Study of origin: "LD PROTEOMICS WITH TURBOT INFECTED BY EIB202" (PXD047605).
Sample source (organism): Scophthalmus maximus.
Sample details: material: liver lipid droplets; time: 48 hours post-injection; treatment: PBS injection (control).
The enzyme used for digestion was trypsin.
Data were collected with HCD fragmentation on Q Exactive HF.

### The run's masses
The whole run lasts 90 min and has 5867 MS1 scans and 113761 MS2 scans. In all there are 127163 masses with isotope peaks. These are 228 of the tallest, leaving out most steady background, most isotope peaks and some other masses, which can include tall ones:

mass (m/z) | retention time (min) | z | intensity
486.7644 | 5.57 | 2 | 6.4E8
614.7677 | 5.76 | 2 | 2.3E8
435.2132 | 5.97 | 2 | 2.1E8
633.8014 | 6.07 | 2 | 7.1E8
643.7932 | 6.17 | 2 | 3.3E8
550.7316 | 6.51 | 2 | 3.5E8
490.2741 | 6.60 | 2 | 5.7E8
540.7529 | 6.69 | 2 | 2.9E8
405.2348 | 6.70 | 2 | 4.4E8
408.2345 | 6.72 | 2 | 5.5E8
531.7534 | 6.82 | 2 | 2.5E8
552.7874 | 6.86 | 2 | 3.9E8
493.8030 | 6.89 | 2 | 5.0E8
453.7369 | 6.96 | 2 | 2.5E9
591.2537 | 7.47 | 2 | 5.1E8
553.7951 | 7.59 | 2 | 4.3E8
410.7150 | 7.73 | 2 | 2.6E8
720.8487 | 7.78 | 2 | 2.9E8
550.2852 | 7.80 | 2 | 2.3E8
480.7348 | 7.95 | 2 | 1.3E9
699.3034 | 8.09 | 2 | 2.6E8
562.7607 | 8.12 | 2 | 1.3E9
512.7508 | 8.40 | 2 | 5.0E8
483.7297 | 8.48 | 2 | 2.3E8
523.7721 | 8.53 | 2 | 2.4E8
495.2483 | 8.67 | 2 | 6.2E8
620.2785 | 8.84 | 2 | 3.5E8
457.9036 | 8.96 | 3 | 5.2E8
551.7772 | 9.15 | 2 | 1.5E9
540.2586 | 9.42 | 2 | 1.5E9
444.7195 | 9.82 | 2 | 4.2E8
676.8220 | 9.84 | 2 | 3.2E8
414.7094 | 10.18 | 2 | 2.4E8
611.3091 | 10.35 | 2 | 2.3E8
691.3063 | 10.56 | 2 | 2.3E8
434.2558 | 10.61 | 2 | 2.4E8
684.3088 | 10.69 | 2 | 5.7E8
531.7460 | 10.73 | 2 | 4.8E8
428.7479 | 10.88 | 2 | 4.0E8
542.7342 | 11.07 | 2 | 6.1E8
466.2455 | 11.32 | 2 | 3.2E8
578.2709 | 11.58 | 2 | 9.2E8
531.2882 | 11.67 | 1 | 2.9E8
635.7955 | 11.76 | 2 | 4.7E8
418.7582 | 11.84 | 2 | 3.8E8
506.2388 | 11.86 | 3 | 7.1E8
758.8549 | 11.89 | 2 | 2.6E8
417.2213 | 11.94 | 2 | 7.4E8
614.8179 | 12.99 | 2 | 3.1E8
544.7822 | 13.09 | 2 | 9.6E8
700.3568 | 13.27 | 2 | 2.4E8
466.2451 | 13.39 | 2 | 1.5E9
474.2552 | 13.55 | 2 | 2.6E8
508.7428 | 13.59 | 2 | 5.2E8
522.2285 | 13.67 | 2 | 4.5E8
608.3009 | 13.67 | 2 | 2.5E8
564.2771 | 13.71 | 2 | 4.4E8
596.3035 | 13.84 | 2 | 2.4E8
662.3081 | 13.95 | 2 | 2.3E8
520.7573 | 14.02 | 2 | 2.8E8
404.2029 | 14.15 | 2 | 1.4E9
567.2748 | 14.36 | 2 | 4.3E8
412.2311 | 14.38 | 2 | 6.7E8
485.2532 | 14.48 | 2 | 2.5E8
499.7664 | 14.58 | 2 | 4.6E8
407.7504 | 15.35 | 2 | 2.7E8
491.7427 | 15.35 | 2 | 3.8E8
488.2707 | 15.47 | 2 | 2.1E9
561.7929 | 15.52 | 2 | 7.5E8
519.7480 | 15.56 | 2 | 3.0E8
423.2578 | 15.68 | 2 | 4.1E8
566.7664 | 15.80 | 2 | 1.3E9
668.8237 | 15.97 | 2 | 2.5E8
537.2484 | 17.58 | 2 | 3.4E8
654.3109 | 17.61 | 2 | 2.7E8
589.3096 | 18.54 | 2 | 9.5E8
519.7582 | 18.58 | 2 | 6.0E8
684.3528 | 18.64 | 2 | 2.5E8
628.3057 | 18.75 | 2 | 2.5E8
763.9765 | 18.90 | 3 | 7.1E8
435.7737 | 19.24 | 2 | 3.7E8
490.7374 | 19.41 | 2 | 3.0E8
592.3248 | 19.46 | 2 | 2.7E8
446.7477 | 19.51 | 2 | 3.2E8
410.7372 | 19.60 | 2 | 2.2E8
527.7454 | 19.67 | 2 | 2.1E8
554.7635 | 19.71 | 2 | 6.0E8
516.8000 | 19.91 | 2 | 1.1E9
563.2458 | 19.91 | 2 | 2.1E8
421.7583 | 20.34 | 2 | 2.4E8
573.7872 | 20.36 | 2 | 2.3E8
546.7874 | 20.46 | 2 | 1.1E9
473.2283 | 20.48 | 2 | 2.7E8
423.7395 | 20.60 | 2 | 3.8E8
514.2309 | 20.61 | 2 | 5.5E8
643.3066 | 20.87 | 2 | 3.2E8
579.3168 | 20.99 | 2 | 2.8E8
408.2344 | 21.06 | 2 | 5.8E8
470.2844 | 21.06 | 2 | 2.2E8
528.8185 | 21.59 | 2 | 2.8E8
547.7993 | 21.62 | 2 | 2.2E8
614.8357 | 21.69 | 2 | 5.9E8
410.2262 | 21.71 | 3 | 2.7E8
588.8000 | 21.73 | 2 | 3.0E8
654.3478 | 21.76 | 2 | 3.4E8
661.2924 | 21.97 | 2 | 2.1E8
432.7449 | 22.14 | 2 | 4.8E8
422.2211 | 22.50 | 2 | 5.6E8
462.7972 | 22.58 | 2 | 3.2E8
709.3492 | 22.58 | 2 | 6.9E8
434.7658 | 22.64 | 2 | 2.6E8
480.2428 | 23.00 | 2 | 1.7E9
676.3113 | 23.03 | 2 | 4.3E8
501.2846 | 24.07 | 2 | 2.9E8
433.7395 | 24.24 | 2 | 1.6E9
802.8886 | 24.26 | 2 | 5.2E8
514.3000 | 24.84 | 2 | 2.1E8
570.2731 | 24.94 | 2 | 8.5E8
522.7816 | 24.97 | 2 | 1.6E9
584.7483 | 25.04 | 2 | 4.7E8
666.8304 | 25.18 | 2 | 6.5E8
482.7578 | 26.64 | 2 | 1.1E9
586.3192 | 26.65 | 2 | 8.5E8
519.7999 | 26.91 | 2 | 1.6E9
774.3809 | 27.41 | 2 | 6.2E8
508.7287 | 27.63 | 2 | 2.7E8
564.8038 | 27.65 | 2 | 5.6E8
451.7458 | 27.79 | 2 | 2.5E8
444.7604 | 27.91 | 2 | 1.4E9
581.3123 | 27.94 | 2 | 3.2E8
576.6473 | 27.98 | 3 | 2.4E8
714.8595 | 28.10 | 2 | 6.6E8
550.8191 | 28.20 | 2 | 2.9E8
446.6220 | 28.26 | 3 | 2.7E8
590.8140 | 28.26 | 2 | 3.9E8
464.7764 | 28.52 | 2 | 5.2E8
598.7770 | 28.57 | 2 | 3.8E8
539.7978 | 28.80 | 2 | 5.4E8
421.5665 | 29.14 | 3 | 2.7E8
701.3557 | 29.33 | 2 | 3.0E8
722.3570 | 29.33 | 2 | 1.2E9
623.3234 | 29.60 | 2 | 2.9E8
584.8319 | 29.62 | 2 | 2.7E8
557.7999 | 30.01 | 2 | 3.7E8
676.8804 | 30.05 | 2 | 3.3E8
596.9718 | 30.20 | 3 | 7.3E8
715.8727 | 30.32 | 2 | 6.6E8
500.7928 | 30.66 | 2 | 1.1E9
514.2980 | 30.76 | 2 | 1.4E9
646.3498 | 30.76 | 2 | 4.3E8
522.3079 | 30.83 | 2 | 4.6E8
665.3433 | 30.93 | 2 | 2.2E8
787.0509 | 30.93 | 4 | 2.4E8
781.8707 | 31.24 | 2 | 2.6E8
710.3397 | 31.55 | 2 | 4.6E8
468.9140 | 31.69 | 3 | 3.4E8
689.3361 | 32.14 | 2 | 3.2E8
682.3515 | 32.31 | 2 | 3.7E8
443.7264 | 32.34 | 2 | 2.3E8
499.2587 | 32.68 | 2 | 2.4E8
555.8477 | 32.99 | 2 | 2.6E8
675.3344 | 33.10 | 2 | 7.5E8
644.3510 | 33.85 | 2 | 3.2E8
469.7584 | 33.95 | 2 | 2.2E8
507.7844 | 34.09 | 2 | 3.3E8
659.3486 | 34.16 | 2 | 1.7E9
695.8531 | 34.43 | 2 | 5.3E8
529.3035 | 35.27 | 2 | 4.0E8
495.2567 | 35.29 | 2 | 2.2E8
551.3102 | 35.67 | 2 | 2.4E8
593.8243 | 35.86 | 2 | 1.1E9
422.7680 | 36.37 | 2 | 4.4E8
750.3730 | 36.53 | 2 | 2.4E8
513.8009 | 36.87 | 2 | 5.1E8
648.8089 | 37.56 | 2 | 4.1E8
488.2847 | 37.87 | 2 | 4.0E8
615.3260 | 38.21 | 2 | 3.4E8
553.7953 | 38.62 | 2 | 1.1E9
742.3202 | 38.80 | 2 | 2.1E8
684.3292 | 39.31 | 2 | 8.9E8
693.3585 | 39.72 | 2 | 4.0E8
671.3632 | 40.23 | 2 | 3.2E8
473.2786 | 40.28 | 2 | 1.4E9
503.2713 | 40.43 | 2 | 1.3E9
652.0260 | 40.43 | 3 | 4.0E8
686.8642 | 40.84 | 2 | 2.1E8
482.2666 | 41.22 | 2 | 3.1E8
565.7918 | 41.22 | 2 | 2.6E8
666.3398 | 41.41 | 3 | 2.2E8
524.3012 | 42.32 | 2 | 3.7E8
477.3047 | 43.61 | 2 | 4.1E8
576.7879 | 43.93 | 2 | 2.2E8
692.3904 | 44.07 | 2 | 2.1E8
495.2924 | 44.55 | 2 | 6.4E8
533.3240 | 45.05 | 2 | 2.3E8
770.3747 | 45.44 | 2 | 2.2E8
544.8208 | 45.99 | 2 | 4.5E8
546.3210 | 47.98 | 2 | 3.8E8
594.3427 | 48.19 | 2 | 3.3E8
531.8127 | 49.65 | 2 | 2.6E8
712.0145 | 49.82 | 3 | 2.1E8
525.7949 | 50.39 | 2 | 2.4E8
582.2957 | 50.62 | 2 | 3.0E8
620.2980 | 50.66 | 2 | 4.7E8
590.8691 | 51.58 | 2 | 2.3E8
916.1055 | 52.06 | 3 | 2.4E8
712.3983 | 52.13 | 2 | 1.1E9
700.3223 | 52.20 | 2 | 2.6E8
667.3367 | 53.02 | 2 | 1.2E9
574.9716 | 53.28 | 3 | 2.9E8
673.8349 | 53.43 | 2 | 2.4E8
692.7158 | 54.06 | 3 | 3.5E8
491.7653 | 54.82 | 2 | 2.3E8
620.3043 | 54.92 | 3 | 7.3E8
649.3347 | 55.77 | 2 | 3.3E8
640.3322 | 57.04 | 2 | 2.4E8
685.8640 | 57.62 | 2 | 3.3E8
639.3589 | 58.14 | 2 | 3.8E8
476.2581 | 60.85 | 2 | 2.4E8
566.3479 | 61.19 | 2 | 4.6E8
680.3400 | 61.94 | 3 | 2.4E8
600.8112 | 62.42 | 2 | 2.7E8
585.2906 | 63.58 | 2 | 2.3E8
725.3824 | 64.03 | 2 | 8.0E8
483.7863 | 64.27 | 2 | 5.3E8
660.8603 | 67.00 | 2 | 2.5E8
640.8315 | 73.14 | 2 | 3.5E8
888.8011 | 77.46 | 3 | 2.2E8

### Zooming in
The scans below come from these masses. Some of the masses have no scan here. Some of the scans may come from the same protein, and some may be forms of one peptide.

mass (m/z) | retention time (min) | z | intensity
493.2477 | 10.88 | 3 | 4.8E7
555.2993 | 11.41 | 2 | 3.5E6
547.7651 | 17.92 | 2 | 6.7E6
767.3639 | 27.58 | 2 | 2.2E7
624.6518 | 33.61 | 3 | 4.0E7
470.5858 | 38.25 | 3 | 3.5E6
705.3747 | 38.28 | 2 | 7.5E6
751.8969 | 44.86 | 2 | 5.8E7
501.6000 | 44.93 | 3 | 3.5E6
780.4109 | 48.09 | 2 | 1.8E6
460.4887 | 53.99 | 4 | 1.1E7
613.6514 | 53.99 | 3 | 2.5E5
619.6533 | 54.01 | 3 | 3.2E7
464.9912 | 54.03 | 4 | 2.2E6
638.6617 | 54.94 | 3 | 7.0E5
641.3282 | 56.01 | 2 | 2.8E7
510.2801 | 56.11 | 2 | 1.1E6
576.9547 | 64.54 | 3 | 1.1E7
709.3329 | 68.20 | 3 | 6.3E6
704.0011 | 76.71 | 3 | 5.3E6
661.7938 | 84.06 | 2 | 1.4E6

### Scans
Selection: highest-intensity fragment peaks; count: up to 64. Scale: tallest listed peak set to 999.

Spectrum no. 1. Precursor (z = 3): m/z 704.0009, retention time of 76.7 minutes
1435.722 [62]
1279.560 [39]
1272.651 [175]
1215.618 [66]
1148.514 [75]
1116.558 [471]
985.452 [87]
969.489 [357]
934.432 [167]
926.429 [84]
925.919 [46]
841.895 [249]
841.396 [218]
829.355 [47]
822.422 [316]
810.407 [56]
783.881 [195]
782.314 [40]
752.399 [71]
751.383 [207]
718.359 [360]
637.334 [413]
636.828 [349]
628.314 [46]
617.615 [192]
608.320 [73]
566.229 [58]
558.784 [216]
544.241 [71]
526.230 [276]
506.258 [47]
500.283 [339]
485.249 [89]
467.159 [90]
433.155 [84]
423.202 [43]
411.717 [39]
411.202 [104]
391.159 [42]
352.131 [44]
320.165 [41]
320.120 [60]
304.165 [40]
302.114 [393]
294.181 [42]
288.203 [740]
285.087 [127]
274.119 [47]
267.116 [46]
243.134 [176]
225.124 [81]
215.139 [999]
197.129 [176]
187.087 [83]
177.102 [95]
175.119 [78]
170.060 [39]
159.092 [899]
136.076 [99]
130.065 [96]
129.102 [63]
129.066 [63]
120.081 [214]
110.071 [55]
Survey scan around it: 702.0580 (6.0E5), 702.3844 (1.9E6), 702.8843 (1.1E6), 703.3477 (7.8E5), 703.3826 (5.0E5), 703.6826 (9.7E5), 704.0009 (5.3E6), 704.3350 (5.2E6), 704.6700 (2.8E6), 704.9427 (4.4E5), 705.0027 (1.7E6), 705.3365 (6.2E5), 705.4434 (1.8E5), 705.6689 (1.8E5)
Candidate: EIWDMYGVFFANHPDLR
Estimated confidence: very high
Source protein: NADH dehydrogenase [ubiquinone] iron-sulfur protein 3, mitochondrial (SMAX5B_005351, A0A2U9BBE7)
Fragment assignments:
110.071	imm(H)
120.081	imm(F)
136.076	imm(Y)
159.092	imm(W)
175.119	y1
215.139	a2
225.124	b2-H2O
243.134	b2
274.119	internal-WD-CO
288.203	y2
302.114	internal-WD
304.165	internal-GVF
352.131	internal-MYG
411.202	b3-H2O
411.717	y7^2
433.155	internal-WDM
467.159	internal-DMYG
485.249	y8^2
500.283	y4
526.230	b4-H2O
544.241	b4
558.784	y9^2
608.320	y10^2
628.314	y11-NH3^2
636.828	y11^2
637.334	y11^2+i
718.359	y12^2
751.383	y6
783.881	y13^2
822.422	y7
841.396	y14^2
841.895	y14^2+i
925.919	y15-NH3^2
926.429	y15-NH3^2+i
934.432	y15^2
969.489	y8
1116.558	y9
1215.618	y10
1272.651	y11
1435.722	y12

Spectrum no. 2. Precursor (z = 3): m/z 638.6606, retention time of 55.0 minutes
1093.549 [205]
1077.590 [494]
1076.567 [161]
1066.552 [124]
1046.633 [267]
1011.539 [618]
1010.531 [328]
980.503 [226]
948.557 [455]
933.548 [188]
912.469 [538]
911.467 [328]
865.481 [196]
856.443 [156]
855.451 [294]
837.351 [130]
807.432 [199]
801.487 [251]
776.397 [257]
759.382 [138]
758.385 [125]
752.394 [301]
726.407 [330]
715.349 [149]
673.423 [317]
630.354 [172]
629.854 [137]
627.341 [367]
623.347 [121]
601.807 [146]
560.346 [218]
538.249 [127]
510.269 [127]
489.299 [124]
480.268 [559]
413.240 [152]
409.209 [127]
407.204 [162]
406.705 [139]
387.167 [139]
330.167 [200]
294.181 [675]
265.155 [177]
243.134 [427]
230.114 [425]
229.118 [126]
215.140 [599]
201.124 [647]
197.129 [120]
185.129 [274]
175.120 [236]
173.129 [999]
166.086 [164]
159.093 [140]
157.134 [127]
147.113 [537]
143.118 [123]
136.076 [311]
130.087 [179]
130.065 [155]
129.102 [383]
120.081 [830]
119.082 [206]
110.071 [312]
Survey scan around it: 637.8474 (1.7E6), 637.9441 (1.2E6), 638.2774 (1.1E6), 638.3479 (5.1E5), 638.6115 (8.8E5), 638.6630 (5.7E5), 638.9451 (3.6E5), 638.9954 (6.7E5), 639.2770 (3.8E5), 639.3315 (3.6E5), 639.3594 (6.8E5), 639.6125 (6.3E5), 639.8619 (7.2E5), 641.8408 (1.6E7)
Candidate: KFD(cam)LNTPWEVFPAHR
Estimated confidence: very low
Source protein: NADH dehydrogenase [ubiquinone] iron-sulfur protein 3, mitochondrial (SMAX5B_005351, A0A2U9BBE7), if the peptide is right
Fragment assignments:
110.071	imm(H)
120.081	imm(F)
159.093	imm(W)
175.120	y1
480.268	y4
627.341	y5
726.407	y6
758.385	b6-H2O
776.397	b6
855.451	y7

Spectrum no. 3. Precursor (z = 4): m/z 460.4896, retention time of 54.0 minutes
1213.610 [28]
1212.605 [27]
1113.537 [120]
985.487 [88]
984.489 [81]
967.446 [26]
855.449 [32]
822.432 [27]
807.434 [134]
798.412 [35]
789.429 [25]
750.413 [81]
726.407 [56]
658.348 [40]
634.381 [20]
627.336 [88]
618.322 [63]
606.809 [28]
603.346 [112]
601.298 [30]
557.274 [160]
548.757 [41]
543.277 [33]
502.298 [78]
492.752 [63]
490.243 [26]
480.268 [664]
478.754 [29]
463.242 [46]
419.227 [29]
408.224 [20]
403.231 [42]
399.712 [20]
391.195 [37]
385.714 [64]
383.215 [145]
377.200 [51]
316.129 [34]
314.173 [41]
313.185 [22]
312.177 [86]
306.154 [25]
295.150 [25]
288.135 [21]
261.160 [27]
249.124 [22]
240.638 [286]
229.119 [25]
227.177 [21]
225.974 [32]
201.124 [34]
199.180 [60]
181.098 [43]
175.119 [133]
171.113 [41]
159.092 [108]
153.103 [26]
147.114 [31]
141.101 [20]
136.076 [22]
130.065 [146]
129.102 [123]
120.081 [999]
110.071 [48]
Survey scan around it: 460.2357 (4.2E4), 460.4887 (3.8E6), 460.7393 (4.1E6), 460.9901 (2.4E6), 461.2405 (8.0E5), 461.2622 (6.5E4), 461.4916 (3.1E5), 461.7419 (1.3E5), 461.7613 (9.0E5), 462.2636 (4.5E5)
Candidate: KFDLNT(-h2o)PWEVFPAHR
Estimated confidence: high
Source protein: NADH dehydrogenase [ubiquinone] iron-sulfur protein 3, mitochondrial (SMAX5B_005351, A0A2U9BBE7)
Fragment assignments:
110.071	imm(H)
120.081	imm(F)
153.103	internal-T(-h2o)P-CO
159.092	imm(W)
175.119	y1
181.098	internal-T(-h2o)P
201.124	internal-DL-CO
229.119	internal-DL
240.638	y4^2
288.135	internal-WE-CO
295.150	y2-NH3
306.154	internal-PAH
312.177	y2
314.173	y5^2
316.129	internal-WE
383.215	y3
391.195	b3
399.712	b7^2
408.224	internal-LNT(-h2o)P
419.227	y7-H2O^2
463.242	y4-NH3
480.268	y4
492.752	b8^2
548.757	b9-NH3^2
557.274	b9^2
601.298	b5-NH3
606.809	b10^2
618.322	b5
627.336	y5
726.407	y6
798.412	b7
855.449	y7
984.489	b8
985.487	b8+i
1113.537	b9
1212.605	b10
1213.610	b10+i

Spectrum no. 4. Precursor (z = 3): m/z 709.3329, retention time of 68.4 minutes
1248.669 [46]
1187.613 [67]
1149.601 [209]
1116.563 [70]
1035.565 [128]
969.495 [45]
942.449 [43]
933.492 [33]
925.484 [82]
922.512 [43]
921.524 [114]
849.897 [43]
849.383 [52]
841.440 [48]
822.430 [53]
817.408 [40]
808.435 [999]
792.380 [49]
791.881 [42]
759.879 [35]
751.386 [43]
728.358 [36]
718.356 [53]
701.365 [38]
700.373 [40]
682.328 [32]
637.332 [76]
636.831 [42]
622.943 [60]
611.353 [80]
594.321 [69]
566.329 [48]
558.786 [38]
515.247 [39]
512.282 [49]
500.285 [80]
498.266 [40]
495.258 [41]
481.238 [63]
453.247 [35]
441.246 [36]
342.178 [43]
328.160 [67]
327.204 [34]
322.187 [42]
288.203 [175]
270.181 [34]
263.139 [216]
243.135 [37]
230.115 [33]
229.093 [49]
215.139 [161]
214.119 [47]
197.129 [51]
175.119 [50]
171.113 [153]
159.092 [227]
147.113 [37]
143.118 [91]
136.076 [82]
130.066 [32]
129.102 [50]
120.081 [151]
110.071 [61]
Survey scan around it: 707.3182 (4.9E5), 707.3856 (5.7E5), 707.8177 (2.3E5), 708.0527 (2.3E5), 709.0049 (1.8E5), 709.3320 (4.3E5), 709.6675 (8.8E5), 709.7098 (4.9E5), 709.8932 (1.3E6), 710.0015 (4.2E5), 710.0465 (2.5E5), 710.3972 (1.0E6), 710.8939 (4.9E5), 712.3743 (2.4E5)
Relative to scan 1, this peptide measures about 16.00 Da heavier. The peaks in common include scan 1's y4, y6, y7, y8, y9, y9^2, y11^2 and y12^2. Moved by the same mass, divided by the ion's charge: that scan's y13^2 to 791.881, y14^2 to 849.383.
Candidate: EIWDM(ox)YGVFFANHPDLR
Estimated confidence: very high
Source protein: NADH dehydrogenase [ubiquinone] iron-sulfur protein 3, mitochondrial (SMAX5B_005351, A0A2U9BBE7)
Fragment assignments:
110.071	imm(H)
120.081	imm(F)
136.076	imm(Y)
159.092	imm(W)
175.119	y1
215.139	a2
243.135	b2
288.203	y2
500.285	y4
558.786	y9^2
636.831	y11^2
718.356	y12^2
751.386	y6
759.879	y13-CH4SO^2
791.881	y13^2
792.380	y13^2+i
822.430	y7
849.383	y14^2
969.495	y8
1116.563	y9
Probable second peptide in the scan: VAVNNIPLFEFR, 2+, precursor 709.89. Ions: b2 171.113, b3 270.181, y2 322.187, b5 498.266, b6 611.353, y6 808.435, y7 921.524, y8 1035.565

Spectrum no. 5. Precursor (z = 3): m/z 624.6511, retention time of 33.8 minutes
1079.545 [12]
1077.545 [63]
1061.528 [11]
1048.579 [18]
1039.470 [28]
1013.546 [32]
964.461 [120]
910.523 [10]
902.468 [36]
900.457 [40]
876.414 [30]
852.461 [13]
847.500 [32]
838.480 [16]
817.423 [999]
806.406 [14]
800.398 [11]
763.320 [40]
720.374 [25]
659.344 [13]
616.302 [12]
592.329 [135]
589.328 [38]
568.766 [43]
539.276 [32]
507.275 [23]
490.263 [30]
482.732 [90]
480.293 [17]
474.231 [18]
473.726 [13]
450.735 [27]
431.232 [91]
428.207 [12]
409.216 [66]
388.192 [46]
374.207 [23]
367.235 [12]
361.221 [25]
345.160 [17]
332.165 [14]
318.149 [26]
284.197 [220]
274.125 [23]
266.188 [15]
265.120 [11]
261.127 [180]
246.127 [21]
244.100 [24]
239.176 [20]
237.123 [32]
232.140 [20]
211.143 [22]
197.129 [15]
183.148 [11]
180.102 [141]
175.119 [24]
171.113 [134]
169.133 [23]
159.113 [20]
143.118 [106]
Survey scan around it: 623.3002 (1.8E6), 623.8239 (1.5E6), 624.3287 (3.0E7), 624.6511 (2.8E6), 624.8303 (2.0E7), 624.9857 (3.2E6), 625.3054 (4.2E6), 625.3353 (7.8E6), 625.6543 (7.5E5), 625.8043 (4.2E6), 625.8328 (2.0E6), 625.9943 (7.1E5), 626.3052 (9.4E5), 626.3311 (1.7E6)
Candidate: TYTDELTPVDSAVPVHK
Estimated confidence: high
Source protein: NADH dehydrogenase [ubiquinone] iron-sulfur protein 3, mitochondrial (SMAX5B_005351, A0A2U9BBE7)
Fragment assignments:
232.140	y4-NH3^2
237.123	a2
265.120	b2
480.293	y4
852.461	y8
1048.579	y10
Probable second peptide in the scan: AVLM(ox)PMVESVR, 2+, precursor 624.33. Ions: b2 171.113, y1 175.119, b3 284.197, y3 361.221, b4 431.232, y4 490.263, y5 589.328, y6 720.374, y7 817.423, y8 964.461, y9 1077.545

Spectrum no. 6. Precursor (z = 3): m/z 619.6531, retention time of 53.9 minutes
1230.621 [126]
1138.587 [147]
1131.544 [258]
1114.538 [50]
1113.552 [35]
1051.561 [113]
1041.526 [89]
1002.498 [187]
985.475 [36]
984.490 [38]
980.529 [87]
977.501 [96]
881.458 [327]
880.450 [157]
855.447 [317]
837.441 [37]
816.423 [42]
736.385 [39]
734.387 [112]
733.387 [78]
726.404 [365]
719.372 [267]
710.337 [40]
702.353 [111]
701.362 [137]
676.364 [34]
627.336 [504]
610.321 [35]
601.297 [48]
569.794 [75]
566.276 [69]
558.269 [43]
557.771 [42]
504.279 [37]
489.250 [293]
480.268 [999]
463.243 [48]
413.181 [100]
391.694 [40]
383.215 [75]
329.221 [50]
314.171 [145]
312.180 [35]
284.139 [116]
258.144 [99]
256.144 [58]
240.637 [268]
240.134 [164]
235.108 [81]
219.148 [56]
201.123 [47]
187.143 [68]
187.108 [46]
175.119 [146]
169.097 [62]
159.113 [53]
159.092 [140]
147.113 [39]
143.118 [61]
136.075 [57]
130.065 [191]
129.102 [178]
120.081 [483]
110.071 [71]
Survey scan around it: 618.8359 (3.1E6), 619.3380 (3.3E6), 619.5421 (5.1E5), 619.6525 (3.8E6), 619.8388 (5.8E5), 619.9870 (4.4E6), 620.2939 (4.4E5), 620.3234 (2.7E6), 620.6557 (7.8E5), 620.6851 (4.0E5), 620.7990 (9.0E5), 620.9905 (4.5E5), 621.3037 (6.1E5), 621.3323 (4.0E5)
Relative to scan 3, the neutral mass is about 18.01 Da heavier. The peaks in common include scan 3's y2, y3, y4, y4^2, y5, y5^2, y6 and y7. Shifted by that mass, divided by the ion's charge: scan 3's b7 to 816.423, b8 to 1002.498, b9 to 1131.544, b9^2 to 566.276, b10 to 1230.621.
Candidate: KFDLNTPWEVFPAHR
Estimated confidence: very high
Source protein: NADH dehydrogenase [ubiquinone] iron-sulfur protein 3, mitochondrial (SMAX5B_005351, A0A2U9BBE7)
Fragment assignments:
110.071	imm(H)
120.081	imm(F)
159.092	imm(W)
169.097	internal-PA
175.119	y1
240.637	y4^2
256.144	internal-PW-CO
284.139	internal-PW
312.180	y2
314.171	y5^2
383.215	y3
413.181	internal-PWE
463.243	y4-NH3
480.268	y4
504.279	b4
566.276	b9^2
569.794	y9^2
601.297	b5-NH3
627.336	y5
701.362	b6-H2O
719.372	b6
726.404	y6
816.423	b7
837.441	y7-H2O
855.447	y7
984.490	b8-H2O
985.475	b8-NH3
1002.498	b8
1041.526	y8
1131.544	b9
1138.587	y9
1230.621	b10
Probable second peptide in the scan: VSAVFGWEITK, 2+, precursor 618.83. Ions: y1 147.113, b2 187.108, b3 258.144, y5 676.364, y6 733.387, y7 880.450

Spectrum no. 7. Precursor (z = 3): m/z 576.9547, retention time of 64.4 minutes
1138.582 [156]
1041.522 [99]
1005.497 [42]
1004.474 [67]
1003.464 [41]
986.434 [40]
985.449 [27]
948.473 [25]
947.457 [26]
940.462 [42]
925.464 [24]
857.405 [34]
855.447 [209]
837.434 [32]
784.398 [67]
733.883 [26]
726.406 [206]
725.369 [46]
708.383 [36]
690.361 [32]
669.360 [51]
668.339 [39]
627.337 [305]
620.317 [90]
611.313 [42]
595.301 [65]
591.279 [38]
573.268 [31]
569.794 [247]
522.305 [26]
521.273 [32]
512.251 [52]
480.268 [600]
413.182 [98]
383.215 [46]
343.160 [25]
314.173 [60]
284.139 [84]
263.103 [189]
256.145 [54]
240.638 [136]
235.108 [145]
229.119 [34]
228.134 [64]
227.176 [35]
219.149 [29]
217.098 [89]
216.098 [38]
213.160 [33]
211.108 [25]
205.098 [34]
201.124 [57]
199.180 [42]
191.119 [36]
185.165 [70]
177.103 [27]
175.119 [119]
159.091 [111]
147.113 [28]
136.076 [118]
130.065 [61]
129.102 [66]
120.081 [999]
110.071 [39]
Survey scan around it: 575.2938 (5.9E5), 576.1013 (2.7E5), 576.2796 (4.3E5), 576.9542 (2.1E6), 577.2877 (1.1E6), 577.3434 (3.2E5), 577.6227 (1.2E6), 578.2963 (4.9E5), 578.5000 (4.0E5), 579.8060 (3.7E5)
Relative to scan 6, this peptide measures about 128.10 Da lighter. Recurring here: that scan's y4^2, y5, y5^2, y6, y7, y8, y9 and y9^2. Shifted by that mass: that scan's b6 to 591.279 (b5 here).
Candidate: FDLNTPWEVFPAHR
Estimated confidence: very high
Source protein: NADH dehydrogenase [ubiquinone] iron-sulfur protein 3, mitochondrial (SMAX5B_005351, A0A2U9BBE7)
Fragment assignments:
110.071	imm(H)
120.081	imm(F)
159.091	imm(W)
175.119	y1
201.124	internal-DL-CO
216.098	internal-NT
228.134	internal-LN
229.119	internal-DL
235.108	a2
240.638	y4^2
256.145	internal-PW-CO
263.103	b2
284.139	internal-PW
314.173	y5^2
343.160	internal-DLN
383.215	y3
413.182	internal-PWE
480.268	y4
512.251	internal-PWEV
521.273	y8^2
569.794	y9^2
573.268	b5-H2O
591.279	b5
611.313	y10-H2O^2
620.317	y10^2
627.337	y5
668.339	y11-H2O^2
725.369	y12-NH3^2
726.406	y6
733.883	y12^2
837.434	y7-H2O
855.447	y7
985.449	b8-H2O
986.434	b8-NH3
1041.522	y8
1138.582	y9

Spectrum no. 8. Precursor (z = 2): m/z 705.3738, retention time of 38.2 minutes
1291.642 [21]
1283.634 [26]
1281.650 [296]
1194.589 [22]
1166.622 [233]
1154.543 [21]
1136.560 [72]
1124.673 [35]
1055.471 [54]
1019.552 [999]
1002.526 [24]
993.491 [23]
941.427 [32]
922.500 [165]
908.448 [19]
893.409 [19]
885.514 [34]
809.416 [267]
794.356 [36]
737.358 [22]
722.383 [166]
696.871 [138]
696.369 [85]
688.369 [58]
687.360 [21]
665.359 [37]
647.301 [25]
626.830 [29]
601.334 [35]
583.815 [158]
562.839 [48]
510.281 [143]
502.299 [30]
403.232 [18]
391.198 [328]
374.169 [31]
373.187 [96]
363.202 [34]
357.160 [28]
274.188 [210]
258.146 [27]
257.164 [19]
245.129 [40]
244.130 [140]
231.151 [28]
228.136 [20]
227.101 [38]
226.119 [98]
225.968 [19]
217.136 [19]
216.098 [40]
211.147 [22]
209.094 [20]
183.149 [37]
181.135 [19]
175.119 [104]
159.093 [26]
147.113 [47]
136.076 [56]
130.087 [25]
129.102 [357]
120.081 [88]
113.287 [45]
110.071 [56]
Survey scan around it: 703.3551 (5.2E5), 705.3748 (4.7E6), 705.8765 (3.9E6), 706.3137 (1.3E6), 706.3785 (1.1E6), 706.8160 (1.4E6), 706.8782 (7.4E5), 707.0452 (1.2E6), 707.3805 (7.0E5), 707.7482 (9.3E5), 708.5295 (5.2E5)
Candidate: KDFPLSGYVEVR
Estimated confidence: very high
Source protein: NADH dehydrogenase [ubiquinone] iron-sulfur protein 3, mitochondrial (SMAX5B_005351, A0A2U9BBE7)
Fragment assignments:
120.081	imm(F)
136.076	imm(Y)
175.119	y1
217.136	internal-FP-CO
226.119	b2-H2O
227.101	b2-NH3
244.130	b2
245.129	internal-FP
257.164	y2-NH3
258.146	internal-LSG
274.188	y2
363.202	a3
373.187	b3-H2O
374.169	b3-NH3
391.198	b3
403.232	y3
502.299	y4
510.281	y9^2
583.815	y10^2
601.334	b5
665.359	y5
688.369	b6
696.369	precursor-H2O^2
696.871	precursor-H2O^2+i
722.383	y6
809.416	y7
908.448	b8
922.500	y8
1002.526	y9-NH3
1019.552	y9
1136.560	b10
1166.622	y10
1281.650	y11
Probable second peptide in the scan: C(cam)PVNFFAC(cam)PSGR, 2+, precursor 706.31. Ions: b3 357.160, y8 941.427, y9 1055.471, y10 1154.543

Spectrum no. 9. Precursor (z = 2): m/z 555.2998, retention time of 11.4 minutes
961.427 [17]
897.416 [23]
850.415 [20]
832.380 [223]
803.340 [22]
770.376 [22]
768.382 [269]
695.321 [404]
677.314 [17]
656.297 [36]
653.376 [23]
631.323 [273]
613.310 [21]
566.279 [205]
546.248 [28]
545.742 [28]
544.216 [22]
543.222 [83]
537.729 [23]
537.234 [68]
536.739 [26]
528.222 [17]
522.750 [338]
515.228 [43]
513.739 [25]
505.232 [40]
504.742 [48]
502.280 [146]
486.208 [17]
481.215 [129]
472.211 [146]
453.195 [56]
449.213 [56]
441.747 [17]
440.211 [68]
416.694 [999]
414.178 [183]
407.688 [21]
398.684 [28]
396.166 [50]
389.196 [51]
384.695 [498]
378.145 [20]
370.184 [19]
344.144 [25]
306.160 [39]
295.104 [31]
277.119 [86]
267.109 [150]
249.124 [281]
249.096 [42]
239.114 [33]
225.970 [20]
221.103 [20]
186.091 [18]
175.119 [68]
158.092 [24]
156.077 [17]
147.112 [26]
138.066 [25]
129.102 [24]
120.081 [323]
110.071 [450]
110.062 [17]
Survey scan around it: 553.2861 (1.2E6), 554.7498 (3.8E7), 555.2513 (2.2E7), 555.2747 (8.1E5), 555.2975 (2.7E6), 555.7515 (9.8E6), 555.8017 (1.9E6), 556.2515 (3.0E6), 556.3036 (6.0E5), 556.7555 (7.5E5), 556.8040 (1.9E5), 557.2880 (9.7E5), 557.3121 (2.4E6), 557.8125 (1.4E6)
Candidate: unknown
A peptide near this m/z would explain some peaks: FEHELM(ox)MR, 2+, precursor 554.75. Ions: y1 175.119, b2 277.119, y2 306.160, b3 414.178, y3 453.195, b4 543.222, y4 566.279, y5 695.321, b6 803.340, y6 832.380, y7 961.427

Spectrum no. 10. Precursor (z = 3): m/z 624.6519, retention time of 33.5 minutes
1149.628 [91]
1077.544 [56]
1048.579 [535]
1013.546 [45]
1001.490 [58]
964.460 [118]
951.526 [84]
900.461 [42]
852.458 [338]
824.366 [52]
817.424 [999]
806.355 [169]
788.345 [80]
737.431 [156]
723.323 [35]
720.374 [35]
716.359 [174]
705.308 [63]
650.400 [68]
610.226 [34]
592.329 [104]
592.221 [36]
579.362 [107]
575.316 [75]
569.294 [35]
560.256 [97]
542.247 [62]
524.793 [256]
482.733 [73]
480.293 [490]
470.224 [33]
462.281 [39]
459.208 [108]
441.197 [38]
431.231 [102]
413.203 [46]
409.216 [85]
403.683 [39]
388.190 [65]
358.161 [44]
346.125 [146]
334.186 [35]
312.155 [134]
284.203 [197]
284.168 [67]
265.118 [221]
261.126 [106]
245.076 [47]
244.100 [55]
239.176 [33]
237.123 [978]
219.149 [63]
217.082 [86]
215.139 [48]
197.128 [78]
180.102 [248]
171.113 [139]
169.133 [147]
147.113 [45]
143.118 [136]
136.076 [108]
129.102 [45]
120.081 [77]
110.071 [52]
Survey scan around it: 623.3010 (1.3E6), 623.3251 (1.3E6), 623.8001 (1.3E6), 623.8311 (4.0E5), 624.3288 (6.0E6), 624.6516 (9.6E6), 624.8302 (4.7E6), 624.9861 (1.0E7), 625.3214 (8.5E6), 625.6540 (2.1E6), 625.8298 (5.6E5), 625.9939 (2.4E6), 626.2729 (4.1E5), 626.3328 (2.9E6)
The same precursor as scan 5 and at about the same time. The peaks in common include scan 5's b2, y4, y8 and y10.
Candidate: TYTDELTPVDSAVPVHK
Estimated confidence: very high
Source protein: NADH dehydrogenase [ubiquinone] iron-sulfur protein 3, mitochondrial (SMAX5B_005351, A0A2U9BBE7)
Fragment assignments:
110.071	imm(H)
129.102	y1-H2O
136.076	imm(Y)
147.113	y1
169.133	internal-PV-CO
197.128	internal-PV
215.139	internal-LT
217.082	internal-TD
237.123	a2
245.076	internal-DE
265.118	b2
312.155	internal-PVD
334.186	internal-PVH
346.125	internal-TDE
358.161	internal-DEL
413.203	internal-TPVD
459.208	internal-TDEL
462.281	y4-H2O
470.224	internal-PVDSA
480.293	y4
524.793	y10^2
569.294	internal-PVDSAV
575.316	y11^2
579.362	y5
592.221	b5-H2O
650.400	y6
705.308	b6-H2O
723.323	b6
737.431	y7
806.355	b7-H2O
824.366	b7
852.458	y8
951.526	y9
1048.579	y10
1149.628	y11
Probable second peptide in the scan: AVLM(ox)PMVESVR, 2+, precursor 624.33. Ions: b2 171.113, b4 431.231, y6 720.374, y7 817.424, y8 964.460, y9 1077.544

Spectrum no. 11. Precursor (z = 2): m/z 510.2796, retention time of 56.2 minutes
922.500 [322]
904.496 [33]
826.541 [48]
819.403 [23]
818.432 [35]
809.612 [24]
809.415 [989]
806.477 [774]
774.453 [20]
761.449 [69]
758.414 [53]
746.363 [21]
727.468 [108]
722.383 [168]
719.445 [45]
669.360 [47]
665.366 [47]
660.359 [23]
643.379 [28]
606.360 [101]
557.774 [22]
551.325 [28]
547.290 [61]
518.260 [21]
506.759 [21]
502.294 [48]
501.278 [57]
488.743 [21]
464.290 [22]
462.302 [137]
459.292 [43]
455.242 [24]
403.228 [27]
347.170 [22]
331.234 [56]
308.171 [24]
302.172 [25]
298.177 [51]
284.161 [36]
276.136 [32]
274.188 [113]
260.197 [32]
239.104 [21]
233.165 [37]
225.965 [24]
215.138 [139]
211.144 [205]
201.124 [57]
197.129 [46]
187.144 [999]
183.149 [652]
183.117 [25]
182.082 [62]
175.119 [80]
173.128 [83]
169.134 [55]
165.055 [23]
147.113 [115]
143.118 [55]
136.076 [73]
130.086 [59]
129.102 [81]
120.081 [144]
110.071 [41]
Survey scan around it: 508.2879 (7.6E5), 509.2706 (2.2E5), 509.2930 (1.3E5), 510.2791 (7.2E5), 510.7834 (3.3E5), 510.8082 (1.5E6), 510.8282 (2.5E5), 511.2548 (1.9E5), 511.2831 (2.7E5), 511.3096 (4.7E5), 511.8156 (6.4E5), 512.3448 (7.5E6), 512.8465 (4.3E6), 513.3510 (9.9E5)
Compared with scan 8, this peptide measures about 390.19 Da lighter. Shared peaks include that scan's y1, y2, y3, y4, y5, y6, y7 and y8. Moved by the same mass: scan 8's b5 to 211.144 (b2 here), b6 to 298.177 (b3 here), b8 to 518.260 (b5 here).
Candidate: PLSGYVEVR
Estimated confidence: very high
Source protein: NADH dehydrogenase [ubiquinone] iron-sulfur protein 3, mitochondrial (SMAX5B_005351, A0A2U9BBE7)
Fragment assignments:
136.076	imm(Y)
173.128	internal-LS-CO
175.119	y1
183.149	a2
201.124	internal-LS
211.144	b2
274.188	y2
298.177	b3
403.228	y3
501.278	precursor-H2O^2
502.294	y4
518.260	b5
665.366	y5
722.383	y6
809.415	y7
904.496	y8-H2O
922.500	y8

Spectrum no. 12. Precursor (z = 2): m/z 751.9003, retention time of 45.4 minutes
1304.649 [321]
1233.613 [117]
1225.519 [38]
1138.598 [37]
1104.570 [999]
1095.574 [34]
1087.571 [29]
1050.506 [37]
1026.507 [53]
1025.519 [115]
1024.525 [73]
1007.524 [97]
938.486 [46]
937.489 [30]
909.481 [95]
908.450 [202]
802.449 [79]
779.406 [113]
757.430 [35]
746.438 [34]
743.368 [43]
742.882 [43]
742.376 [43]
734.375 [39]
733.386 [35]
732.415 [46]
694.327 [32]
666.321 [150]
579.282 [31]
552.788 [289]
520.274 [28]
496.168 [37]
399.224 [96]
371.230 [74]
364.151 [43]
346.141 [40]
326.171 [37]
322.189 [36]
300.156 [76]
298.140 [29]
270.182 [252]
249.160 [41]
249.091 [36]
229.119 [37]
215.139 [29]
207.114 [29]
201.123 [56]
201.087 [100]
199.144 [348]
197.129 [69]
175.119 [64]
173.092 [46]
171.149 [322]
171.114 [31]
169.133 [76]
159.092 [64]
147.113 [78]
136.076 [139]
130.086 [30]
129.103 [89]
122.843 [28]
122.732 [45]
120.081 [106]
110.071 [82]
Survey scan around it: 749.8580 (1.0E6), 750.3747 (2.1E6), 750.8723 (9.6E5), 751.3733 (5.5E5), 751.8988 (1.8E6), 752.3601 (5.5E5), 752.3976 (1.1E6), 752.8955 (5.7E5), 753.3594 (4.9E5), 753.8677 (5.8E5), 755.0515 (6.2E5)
Candidate: VVAEPVELSQEFR
Estimated confidence: very high
Source protein: NADH dehydrogenase [ubiquinone] iron-sulfur protein 3, mitochondrial (SMAX5B_005351, A0A2U9BBE7)
Fragment assignments:
120.081	imm(F)
169.133	internal-PV-CO
171.114	internal-VA
171.149	a2
173.092	internal-AE-CO
175.119	y1
197.129	internal-PV
199.144	b2
201.087	internal-AE
201.123	internal-LS
229.119	internal-VE
270.182	b3
298.140	internal-AEP
300.156	internal-VAE
322.189	y2
326.171	internal-EPV
371.230	a4
399.224	b4
552.788	y9^2
666.321	y5
779.406	y6
908.450	y7
1007.524	y8
1104.570	y9
1233.613	y10
1304.649	y11

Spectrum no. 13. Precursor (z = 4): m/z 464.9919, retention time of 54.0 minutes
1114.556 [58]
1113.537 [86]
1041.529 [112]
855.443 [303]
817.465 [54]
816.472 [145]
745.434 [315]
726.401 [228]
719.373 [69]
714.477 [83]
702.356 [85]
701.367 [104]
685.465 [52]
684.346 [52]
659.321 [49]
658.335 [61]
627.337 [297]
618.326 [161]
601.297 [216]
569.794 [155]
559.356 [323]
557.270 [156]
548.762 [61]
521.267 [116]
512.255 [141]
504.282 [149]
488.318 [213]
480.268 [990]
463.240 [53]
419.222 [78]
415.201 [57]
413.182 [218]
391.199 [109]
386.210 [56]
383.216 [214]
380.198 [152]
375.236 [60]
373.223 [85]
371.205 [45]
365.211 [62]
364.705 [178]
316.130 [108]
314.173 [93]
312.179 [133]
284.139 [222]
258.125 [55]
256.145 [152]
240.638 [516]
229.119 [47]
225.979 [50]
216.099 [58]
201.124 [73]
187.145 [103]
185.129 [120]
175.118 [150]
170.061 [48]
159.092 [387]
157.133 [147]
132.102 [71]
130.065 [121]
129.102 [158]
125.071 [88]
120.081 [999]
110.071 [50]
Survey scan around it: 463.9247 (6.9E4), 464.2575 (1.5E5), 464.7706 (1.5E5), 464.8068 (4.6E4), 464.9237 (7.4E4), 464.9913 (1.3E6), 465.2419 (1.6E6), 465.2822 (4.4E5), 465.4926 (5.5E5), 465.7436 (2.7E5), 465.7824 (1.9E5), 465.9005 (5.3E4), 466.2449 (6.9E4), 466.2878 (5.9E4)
The same neutral mass as scan 6, at another charge and at about the same time. The peaks in common include scan 6's y4, y4^2, y5, y5^2, y6, y7, y8 and y9^2.
Candidate: KFDLNTPWEVFPAHR
Estimated confidence: very high
Source protein: NADH dehydrogenase [ubiquinone] iron-sulfur protein 3, mitochondrial (SMAX5B_005351, A0A2U9BBE7)
Fragment assignments:
110.071	imm(H)
120.081	imm(F)
159.092	imm(W)
175.118	y1
201.124	internal-DL-CO
216.099	internal-NT
229.119	internal-DL
240.638	y4^2
256.145	internal-PW-CO
284.139	internal-PW
312.179	y2
314.173	y5^2
316.130	internal-WE
380.198	y9^3
383.216	y3
391.199	b3
413.182	internal-PWE
415.201	internal-WEV
419.222	y7-H2O^2
463.240	y4-NH3
480.268	y4
504.282	b4
521.267	y8^2
557.270	b9-H2O^2
569.794	y9^2
601.297	b5-NH3
618.326	b5
627.337	y5
659.321	internal-PWEVF
701.367	b6-H2O
719.373	b6
726.401	y6
855.443	y7
1041.529	y8
1113.537	b9-H2O

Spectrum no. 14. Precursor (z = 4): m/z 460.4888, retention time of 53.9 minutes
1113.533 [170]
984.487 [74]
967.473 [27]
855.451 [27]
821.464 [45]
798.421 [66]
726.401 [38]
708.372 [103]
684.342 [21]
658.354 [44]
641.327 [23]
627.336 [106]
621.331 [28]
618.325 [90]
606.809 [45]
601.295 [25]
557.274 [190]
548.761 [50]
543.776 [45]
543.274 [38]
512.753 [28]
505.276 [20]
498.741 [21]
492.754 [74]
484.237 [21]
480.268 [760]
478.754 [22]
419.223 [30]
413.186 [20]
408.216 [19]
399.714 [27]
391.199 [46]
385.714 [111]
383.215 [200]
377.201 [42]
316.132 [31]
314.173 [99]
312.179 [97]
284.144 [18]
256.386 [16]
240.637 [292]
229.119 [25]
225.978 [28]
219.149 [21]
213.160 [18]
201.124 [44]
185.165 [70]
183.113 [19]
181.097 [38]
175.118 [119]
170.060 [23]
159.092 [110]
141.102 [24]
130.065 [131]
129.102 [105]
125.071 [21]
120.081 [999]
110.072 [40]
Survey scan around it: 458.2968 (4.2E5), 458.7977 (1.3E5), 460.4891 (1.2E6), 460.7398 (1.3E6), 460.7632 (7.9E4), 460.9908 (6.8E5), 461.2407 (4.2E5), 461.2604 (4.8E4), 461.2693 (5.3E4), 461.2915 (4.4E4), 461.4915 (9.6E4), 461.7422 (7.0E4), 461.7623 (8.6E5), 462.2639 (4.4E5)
The same precursor as scan 3 and at about the same time. The peaks in common include that scan's y2, y3, y4, y4^2, y5, y5^2, y6 and y7.
Candidate: KFDLNT(-h2o)PWEVFPAHR
Estimated confidence: high
Source protein: NADH dehydrogenase [ubiquinone] iron-sulfur protein 3, mitochondrial (SMAX5B_005351, A0A2U9BBE7)
Fragment assignments:
110.072	imm(H)
120.081	imm(F)
159.092	imm(W)
175.118	y1
181.097	internal-T(-h2o)P
201.124	internal-DL-CO
229.119	internal-DL
240.637	y4^2
312.179	y2
314.173	y5^2
316.132	internal-WE
383.215	y3
391.199	b3
399.714	b7^2
413.186	internal-PWE
419.223	y7-H2O^2
480.268	y4
484.237	b8-NH3^2
492.754	b8^2
512.753	y8-NH3^2
548.761	b9-NH3^2
557.274	b9^2
601.295	b5-NH3
606.809	b10^2
618.325	b5
627.336	y5
684.342	b6-NH3
726.401	y6
798.421	b7
855.451	y7
967.473	b8-NH3
984.487	b8
1113.533	b9

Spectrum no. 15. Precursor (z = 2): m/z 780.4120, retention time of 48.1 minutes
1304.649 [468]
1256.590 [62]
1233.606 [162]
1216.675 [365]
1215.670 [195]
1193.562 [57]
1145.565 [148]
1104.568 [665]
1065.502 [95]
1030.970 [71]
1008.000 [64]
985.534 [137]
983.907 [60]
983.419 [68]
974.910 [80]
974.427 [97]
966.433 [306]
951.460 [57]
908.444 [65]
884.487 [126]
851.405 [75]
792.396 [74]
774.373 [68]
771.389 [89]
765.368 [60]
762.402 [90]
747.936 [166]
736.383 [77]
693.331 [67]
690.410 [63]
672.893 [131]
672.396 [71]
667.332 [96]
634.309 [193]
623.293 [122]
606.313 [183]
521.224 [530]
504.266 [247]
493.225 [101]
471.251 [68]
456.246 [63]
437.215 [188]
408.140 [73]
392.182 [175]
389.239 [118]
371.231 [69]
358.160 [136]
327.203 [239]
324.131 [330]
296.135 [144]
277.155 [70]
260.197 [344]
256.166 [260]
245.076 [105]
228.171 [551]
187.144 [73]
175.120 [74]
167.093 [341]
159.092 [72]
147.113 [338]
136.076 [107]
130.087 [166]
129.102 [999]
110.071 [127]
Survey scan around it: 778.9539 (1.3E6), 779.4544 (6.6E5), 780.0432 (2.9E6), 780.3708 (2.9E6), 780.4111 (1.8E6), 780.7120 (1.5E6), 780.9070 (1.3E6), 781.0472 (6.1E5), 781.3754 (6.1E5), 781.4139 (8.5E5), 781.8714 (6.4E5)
Against scan 12, this peptide measures about 57.02 Da heavier. The peaks in common include scan 12's y1, y7, y9, y10 and y11. Shifted by that mass: that scan's b2 to 256.166, b3 to 327.203, b4 to 456.246.
Candidate: (cam)-VVAEPVELSQEFR
Estimated confidence: low
Source protein: NADH dehydrogenase [ubiquinone] iron-sulfur protein 3, mitochondrial (SMAX5B_005351, A0A2U9BBE7), if the peptide is right
Fragment assignments:
129.102	a1
175.120	y1
228.171	a2
256.166	b2
327.203	b3
456.246	b4
504.266	y8^2
908.444	y7
1104.568	y9
1233.606	y10
1304.649	y11

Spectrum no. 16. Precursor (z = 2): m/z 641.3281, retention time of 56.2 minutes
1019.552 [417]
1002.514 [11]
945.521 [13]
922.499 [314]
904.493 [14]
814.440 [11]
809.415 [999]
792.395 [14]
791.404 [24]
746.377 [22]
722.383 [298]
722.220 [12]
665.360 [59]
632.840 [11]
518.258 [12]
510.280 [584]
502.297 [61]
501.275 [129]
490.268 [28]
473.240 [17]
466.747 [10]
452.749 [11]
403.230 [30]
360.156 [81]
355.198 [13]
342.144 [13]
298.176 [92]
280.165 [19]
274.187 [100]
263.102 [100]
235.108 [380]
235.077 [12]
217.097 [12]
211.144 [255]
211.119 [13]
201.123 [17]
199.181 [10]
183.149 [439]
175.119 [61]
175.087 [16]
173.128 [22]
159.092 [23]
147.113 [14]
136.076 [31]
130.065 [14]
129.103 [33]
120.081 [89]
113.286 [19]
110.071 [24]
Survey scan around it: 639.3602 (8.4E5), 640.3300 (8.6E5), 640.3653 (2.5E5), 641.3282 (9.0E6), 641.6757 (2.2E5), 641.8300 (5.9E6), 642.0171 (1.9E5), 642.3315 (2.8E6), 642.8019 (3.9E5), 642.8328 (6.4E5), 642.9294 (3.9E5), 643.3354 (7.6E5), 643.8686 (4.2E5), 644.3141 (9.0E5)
Against scan 8, the neutral mass is about 128.09 Da lighter. Recurring here: scan 8's y3, y4, y5, y6, y7, y8, y9 and y9^2. Shifted by that mass: scan 8's b3 to 263.102 (b2 here), b5 to 473.240 (b4 here).
Candidate: DFPLSGYVEVR
Estimated confidence: very high
Source protein: NADH dehydrogenase [ubiquinone] iron-sulfur protein 3, mitochondrial (SMAX5B_005351, A0A2U9BBE7)
Fragment assignments:
120.081	imm(F)
136.076	imm(Y)
173.128	internal-LS-CO
175.119	y1
183.149	internal-PL-CO
201.123	internal-LS
211.144	internal-PL
235.108	a2
263.102	b2
274.187	y2
280.165	internal-PLS-H2O
298.176	internal-PLS
342.144	b3-H2O
355.198	internal-PLSG
360.156	b3
403.230	y3
452.749	y8-H2O^2
473.240	b4
501.275	y9-H2O^2
502.297	y4
510.280	y9^2
518.258	internal-PLSGY
665.360	y5
722.383	y6
791.404	y7-H2O
792.395	y7-NH3
809.415	y7
904.493	y8-H2O
922.499	y8
1019.552	y9

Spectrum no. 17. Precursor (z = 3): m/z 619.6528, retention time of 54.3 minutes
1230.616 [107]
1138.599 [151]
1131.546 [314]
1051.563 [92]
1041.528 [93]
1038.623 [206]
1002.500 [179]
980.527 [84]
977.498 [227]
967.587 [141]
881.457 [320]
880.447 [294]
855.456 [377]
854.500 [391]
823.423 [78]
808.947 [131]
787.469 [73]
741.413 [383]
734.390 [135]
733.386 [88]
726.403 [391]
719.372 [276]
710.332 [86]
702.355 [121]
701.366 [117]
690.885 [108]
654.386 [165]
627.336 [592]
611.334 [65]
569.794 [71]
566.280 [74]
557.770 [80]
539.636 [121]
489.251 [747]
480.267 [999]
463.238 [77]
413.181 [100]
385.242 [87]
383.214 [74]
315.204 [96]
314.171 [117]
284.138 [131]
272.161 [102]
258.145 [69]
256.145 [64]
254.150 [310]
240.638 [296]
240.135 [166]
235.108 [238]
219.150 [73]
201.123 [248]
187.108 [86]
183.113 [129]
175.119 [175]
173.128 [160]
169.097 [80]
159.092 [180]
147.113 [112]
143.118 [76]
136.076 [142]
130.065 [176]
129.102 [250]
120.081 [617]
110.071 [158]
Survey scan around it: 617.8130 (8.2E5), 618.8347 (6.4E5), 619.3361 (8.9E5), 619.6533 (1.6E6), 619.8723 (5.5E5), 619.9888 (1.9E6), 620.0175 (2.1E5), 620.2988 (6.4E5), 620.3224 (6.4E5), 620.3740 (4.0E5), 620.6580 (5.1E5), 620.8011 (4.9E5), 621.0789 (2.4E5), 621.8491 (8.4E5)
The same precursor as scan 6 and at about the same time. Recurring here: that scan's y4, y4^2, y5, y5^2, y6, y7, y8 and y9^2.
Candidate: KFDLNTPWEVFPAHR
Estimated confidence: very high
Source protein: NADH dehydrogenase [ubiquinone] iron-sulfur protein 3, mitochondrial (SMAX5B_005351, A0A2U9BBE7)
Fragment assignments:
110.071	imm(H)
120.081	imm(F)
159.092	imm(W)
169.097	internal-PA
175.119	y1
240.638	y4^2
256.145	internal-PW-CO
284.138	internal-PW
314.171	y5^2
383.214	y3
413.181	internal-PWE
463.238	y4-NH3
480.267	y4
557.770	b9-NH3^2
566.280	b9^2
569.794	y9^2
627.336	y5
701.366	b6-H2O
719.372	b6
726.403	y6
855.456	y7
1002.500	b8
1041.528	y8
1131.546	b9
1230.616	b10
Probable second peptide in the scan: DFPGIETFEGK, 2+, precursor 620.30. Ions: y1 147.113, y6 710.332, y7 823.423, y8 880.447, y9 977.498

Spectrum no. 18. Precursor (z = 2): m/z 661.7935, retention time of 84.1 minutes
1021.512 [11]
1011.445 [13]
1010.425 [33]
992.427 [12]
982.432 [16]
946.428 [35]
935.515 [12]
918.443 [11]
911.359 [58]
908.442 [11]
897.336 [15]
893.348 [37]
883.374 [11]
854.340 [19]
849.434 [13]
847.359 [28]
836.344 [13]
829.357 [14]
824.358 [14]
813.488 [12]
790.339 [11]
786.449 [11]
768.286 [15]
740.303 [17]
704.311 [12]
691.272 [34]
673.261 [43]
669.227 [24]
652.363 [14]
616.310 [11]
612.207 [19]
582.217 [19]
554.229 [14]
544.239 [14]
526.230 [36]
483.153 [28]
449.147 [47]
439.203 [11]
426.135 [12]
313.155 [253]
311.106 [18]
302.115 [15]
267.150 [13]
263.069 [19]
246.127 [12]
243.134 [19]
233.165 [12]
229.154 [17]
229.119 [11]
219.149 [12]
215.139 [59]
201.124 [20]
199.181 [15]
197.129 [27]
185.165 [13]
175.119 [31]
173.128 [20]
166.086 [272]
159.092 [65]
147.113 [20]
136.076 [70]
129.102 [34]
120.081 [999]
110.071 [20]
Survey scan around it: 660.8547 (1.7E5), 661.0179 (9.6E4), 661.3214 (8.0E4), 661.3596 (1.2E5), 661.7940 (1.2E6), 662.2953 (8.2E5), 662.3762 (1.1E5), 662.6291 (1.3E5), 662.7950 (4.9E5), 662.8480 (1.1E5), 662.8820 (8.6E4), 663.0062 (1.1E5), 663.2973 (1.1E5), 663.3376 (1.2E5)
Compared with scan 4, this peptide measures about 803.40 Da lighter. Shared peaks include that scan's b2. Moved by the same mass: scan 4's y8 to 166.086 (y1 here), y9 to 313.155 (y2 here).
Candidate: EIWDM(ox)YGVFF
Estimated confidence: very high
Source protein: NADH dehydrogenase [ubiquinone] iron-sulfur protein 3, mitochondrial (SMAX5B_005351, A0A2U9BBE7)
Fragment assignments:
120.081	imm(F)
136.076	imm(Y)
159.092	imm(W)
166.086	y1
215.139	a2
243.134	b2
263.069	internal-DM(ox)
302.115	internal-WD
311.106	internal-M(ox)Y
313.155	y2
426.135	internal-DM(ox)Y
449.147	internal-WDM(ox)
483.153	internal-DM(ox)YG
526.230	b4-H2O
544.239	b4
612.207	internal-WDM(ox)Y
673.261	b5-H2O
691.272	b5
790.339	b6-CH4SO
847.359	b7-CH4SO
854.340	b6
893.348	b7-H2O
911.359	b7
946.428	b8-CH4SO
982.432	a8
1010.425	b8

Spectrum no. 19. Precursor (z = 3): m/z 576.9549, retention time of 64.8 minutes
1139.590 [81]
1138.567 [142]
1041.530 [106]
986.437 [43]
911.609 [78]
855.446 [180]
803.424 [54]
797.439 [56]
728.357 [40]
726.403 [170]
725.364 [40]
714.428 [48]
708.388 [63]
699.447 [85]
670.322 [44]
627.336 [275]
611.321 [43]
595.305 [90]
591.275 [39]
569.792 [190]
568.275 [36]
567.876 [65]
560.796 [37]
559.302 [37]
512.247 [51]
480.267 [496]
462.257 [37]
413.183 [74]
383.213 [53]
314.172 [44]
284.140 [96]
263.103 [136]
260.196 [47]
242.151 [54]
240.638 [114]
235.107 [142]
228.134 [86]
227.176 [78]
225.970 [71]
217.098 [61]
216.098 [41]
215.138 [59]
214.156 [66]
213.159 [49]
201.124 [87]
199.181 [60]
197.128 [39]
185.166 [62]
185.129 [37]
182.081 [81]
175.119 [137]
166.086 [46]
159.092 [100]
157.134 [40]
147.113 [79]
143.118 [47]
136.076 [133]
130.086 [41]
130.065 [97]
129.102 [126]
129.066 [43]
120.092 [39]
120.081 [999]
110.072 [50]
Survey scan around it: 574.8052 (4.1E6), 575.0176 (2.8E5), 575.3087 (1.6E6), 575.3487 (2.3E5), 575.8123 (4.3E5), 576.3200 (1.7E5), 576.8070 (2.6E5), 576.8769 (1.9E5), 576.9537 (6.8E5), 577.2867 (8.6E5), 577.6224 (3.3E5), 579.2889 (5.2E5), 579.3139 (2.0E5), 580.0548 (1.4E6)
Same precursor as scan 7 and at about the same time. The peaks in common include scan 7's y4, y4^2, y5, y5^2, y6, y7, y8 and y9^2.
Candidate: FDLNTPWEVFPAHR
Estimated confidence: very high
Source protein: NADH dehydrogenase [ubiquinone] iron-sulfur protein 3, mitochondrial (SMAX5B_005351, A0A2U9BBE7)
Fragment assignments:
110.072	imm(H)
120.081	imm(F)
159.092	imm(W)
175.119	y1
216.098	internal-NT
228.134	internal-LN
235.107	a2
240.638	y4^2
263.103	b2
284.140	internal-PW
314.172	y5^2
383.213	y3
413.183	internal-PWE
462.257	y4-H2O
480.267	y4
512.247	internal-PWEV
569.792	y9^2
591.275	b5
627.336	y5
670.322	b6-H2O
725.364	y12-NH3^2
726.403	y6
855.446	y7
1041.530	y8

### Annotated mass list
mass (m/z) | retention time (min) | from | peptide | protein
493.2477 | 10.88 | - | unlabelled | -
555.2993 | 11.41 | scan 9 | unlabelled | -
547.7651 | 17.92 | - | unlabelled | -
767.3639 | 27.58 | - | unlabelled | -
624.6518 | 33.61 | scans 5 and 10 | TYTDELTPVDSAVPVHK | NADH dehydrogenase [ubiquinone] iron-sulfur protein 3, mitochondrial (A0A2U9BBE7)
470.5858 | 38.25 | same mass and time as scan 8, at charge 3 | KDFPLSGYVEVR | NADH dehydrogenase [ubiquinone] iron-sulfur protein 3, mitochondrial (A0A2U9BBE7)
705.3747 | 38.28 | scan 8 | KDFPLSGYVEVR | NADH dehydrogenase [ubiquinone] iron-sulfur protein 3, mitochondrial (A0A2U9BBE7)
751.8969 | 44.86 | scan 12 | VVAEPVELSQEFR | NADH dehydrogenase [ubiquinone] iron-sulfur protein 3, mitochondrial (A0A2U9BBE7)
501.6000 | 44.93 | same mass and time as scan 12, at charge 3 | VVAEPVELSQEFR | NADH dehydrogenase [ubiquinone] iron-sulfur protein 3, mitochondrial (A0A2U9BBE7)
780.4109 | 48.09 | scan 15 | (cam)-VVAEPVELSQEFR (uncertain) | NADH dehydrogenase [ubiquinone] iron-sulfur protein 3, mitochondrial (A0A2U9BBE7), if the peptide is right
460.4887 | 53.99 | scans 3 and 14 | KFDLNT(-h2o)PWEVFPAHR | NADH dehydrogenase [ubiquinone] iron-sulfur protein 3, mitochondrial (A0A2U9BBE7)
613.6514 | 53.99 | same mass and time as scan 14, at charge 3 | KFDLNT(-h2o)PWEVFPAHR | NADH dehydrogenase [ubiquinone] iron-sulfur protein 3, mitochondrial (A0A2U9BBE7)
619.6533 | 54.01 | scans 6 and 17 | KFDLNTPWEVFPAHR | NADH dehydrogenase [ubiquinone] iron-sulfur protein 3, mitochondrial (A0A2U9BBE7)
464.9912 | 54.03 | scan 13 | KFDLNTPWEVFPAHR | NADH dehydrogenase [ubiquinone] iron-sulfur protein 3, mitochondrial (A0A2U9BBE7)
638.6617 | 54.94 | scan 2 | KFD(cam)LNTPWEVFPAHR (only a guess) | NADH dehydrogenase [ubiquinone] iron-sulfur protein 3, mitochondrial (A0A2U9BBE7), if the peptide is right
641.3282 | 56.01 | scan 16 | DFPLSGYVEVR | NADH dehydrogenase [ubiquinone] iron-sulfur protein 3, mitochondrial (A0A2U9BBE7)
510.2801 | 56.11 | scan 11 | PLSGYVEVR | NADH dehydrogenase [ubiquinone] iron-sulfur protein 3, mitochondrial (A0A2U9BBE7)
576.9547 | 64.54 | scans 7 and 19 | FDLNTPWEVFPAHR | NADH dehydrogenase [ubiquinone] iron-sulfur protein 3, mitochondrial (A0A2U9BBE7)
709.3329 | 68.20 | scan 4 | EIWDM(ox)YGVFFANHPDLR | NADH dehydrogenase [ubiquinone] iron-sulfur protein 3, mitochondrial (A0A2U9BBE7)
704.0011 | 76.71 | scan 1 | EIWDMYGVFFANHPDLR | NADH dehydrogenase [ubiquinone] iron-sulfur protein 3, mitochondrial (A0A2U9BBE7)
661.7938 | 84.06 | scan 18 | EIWDM(ox)YGVFF | NADH dehydrogenase [ubiquinone] iron-sulfur protein 3, mitochondrial (A0A2U9BBE7)

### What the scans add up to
- Scans 1, 3, 4, 5, 6, 7, 8, 10, 11, 12, 13, 14, 16, 17, 18 and 19: 9 peptides of NADH dehydrogenase [ubiquinone] iron-sulfur protein 3, mitochondrial (SMAX5B_005351, A0A2U9BBE7). These scans cover residues 141-157, 165-181, 196-207 and 215-242 of its 261 residues. Scans 2 and 15 may belong here too.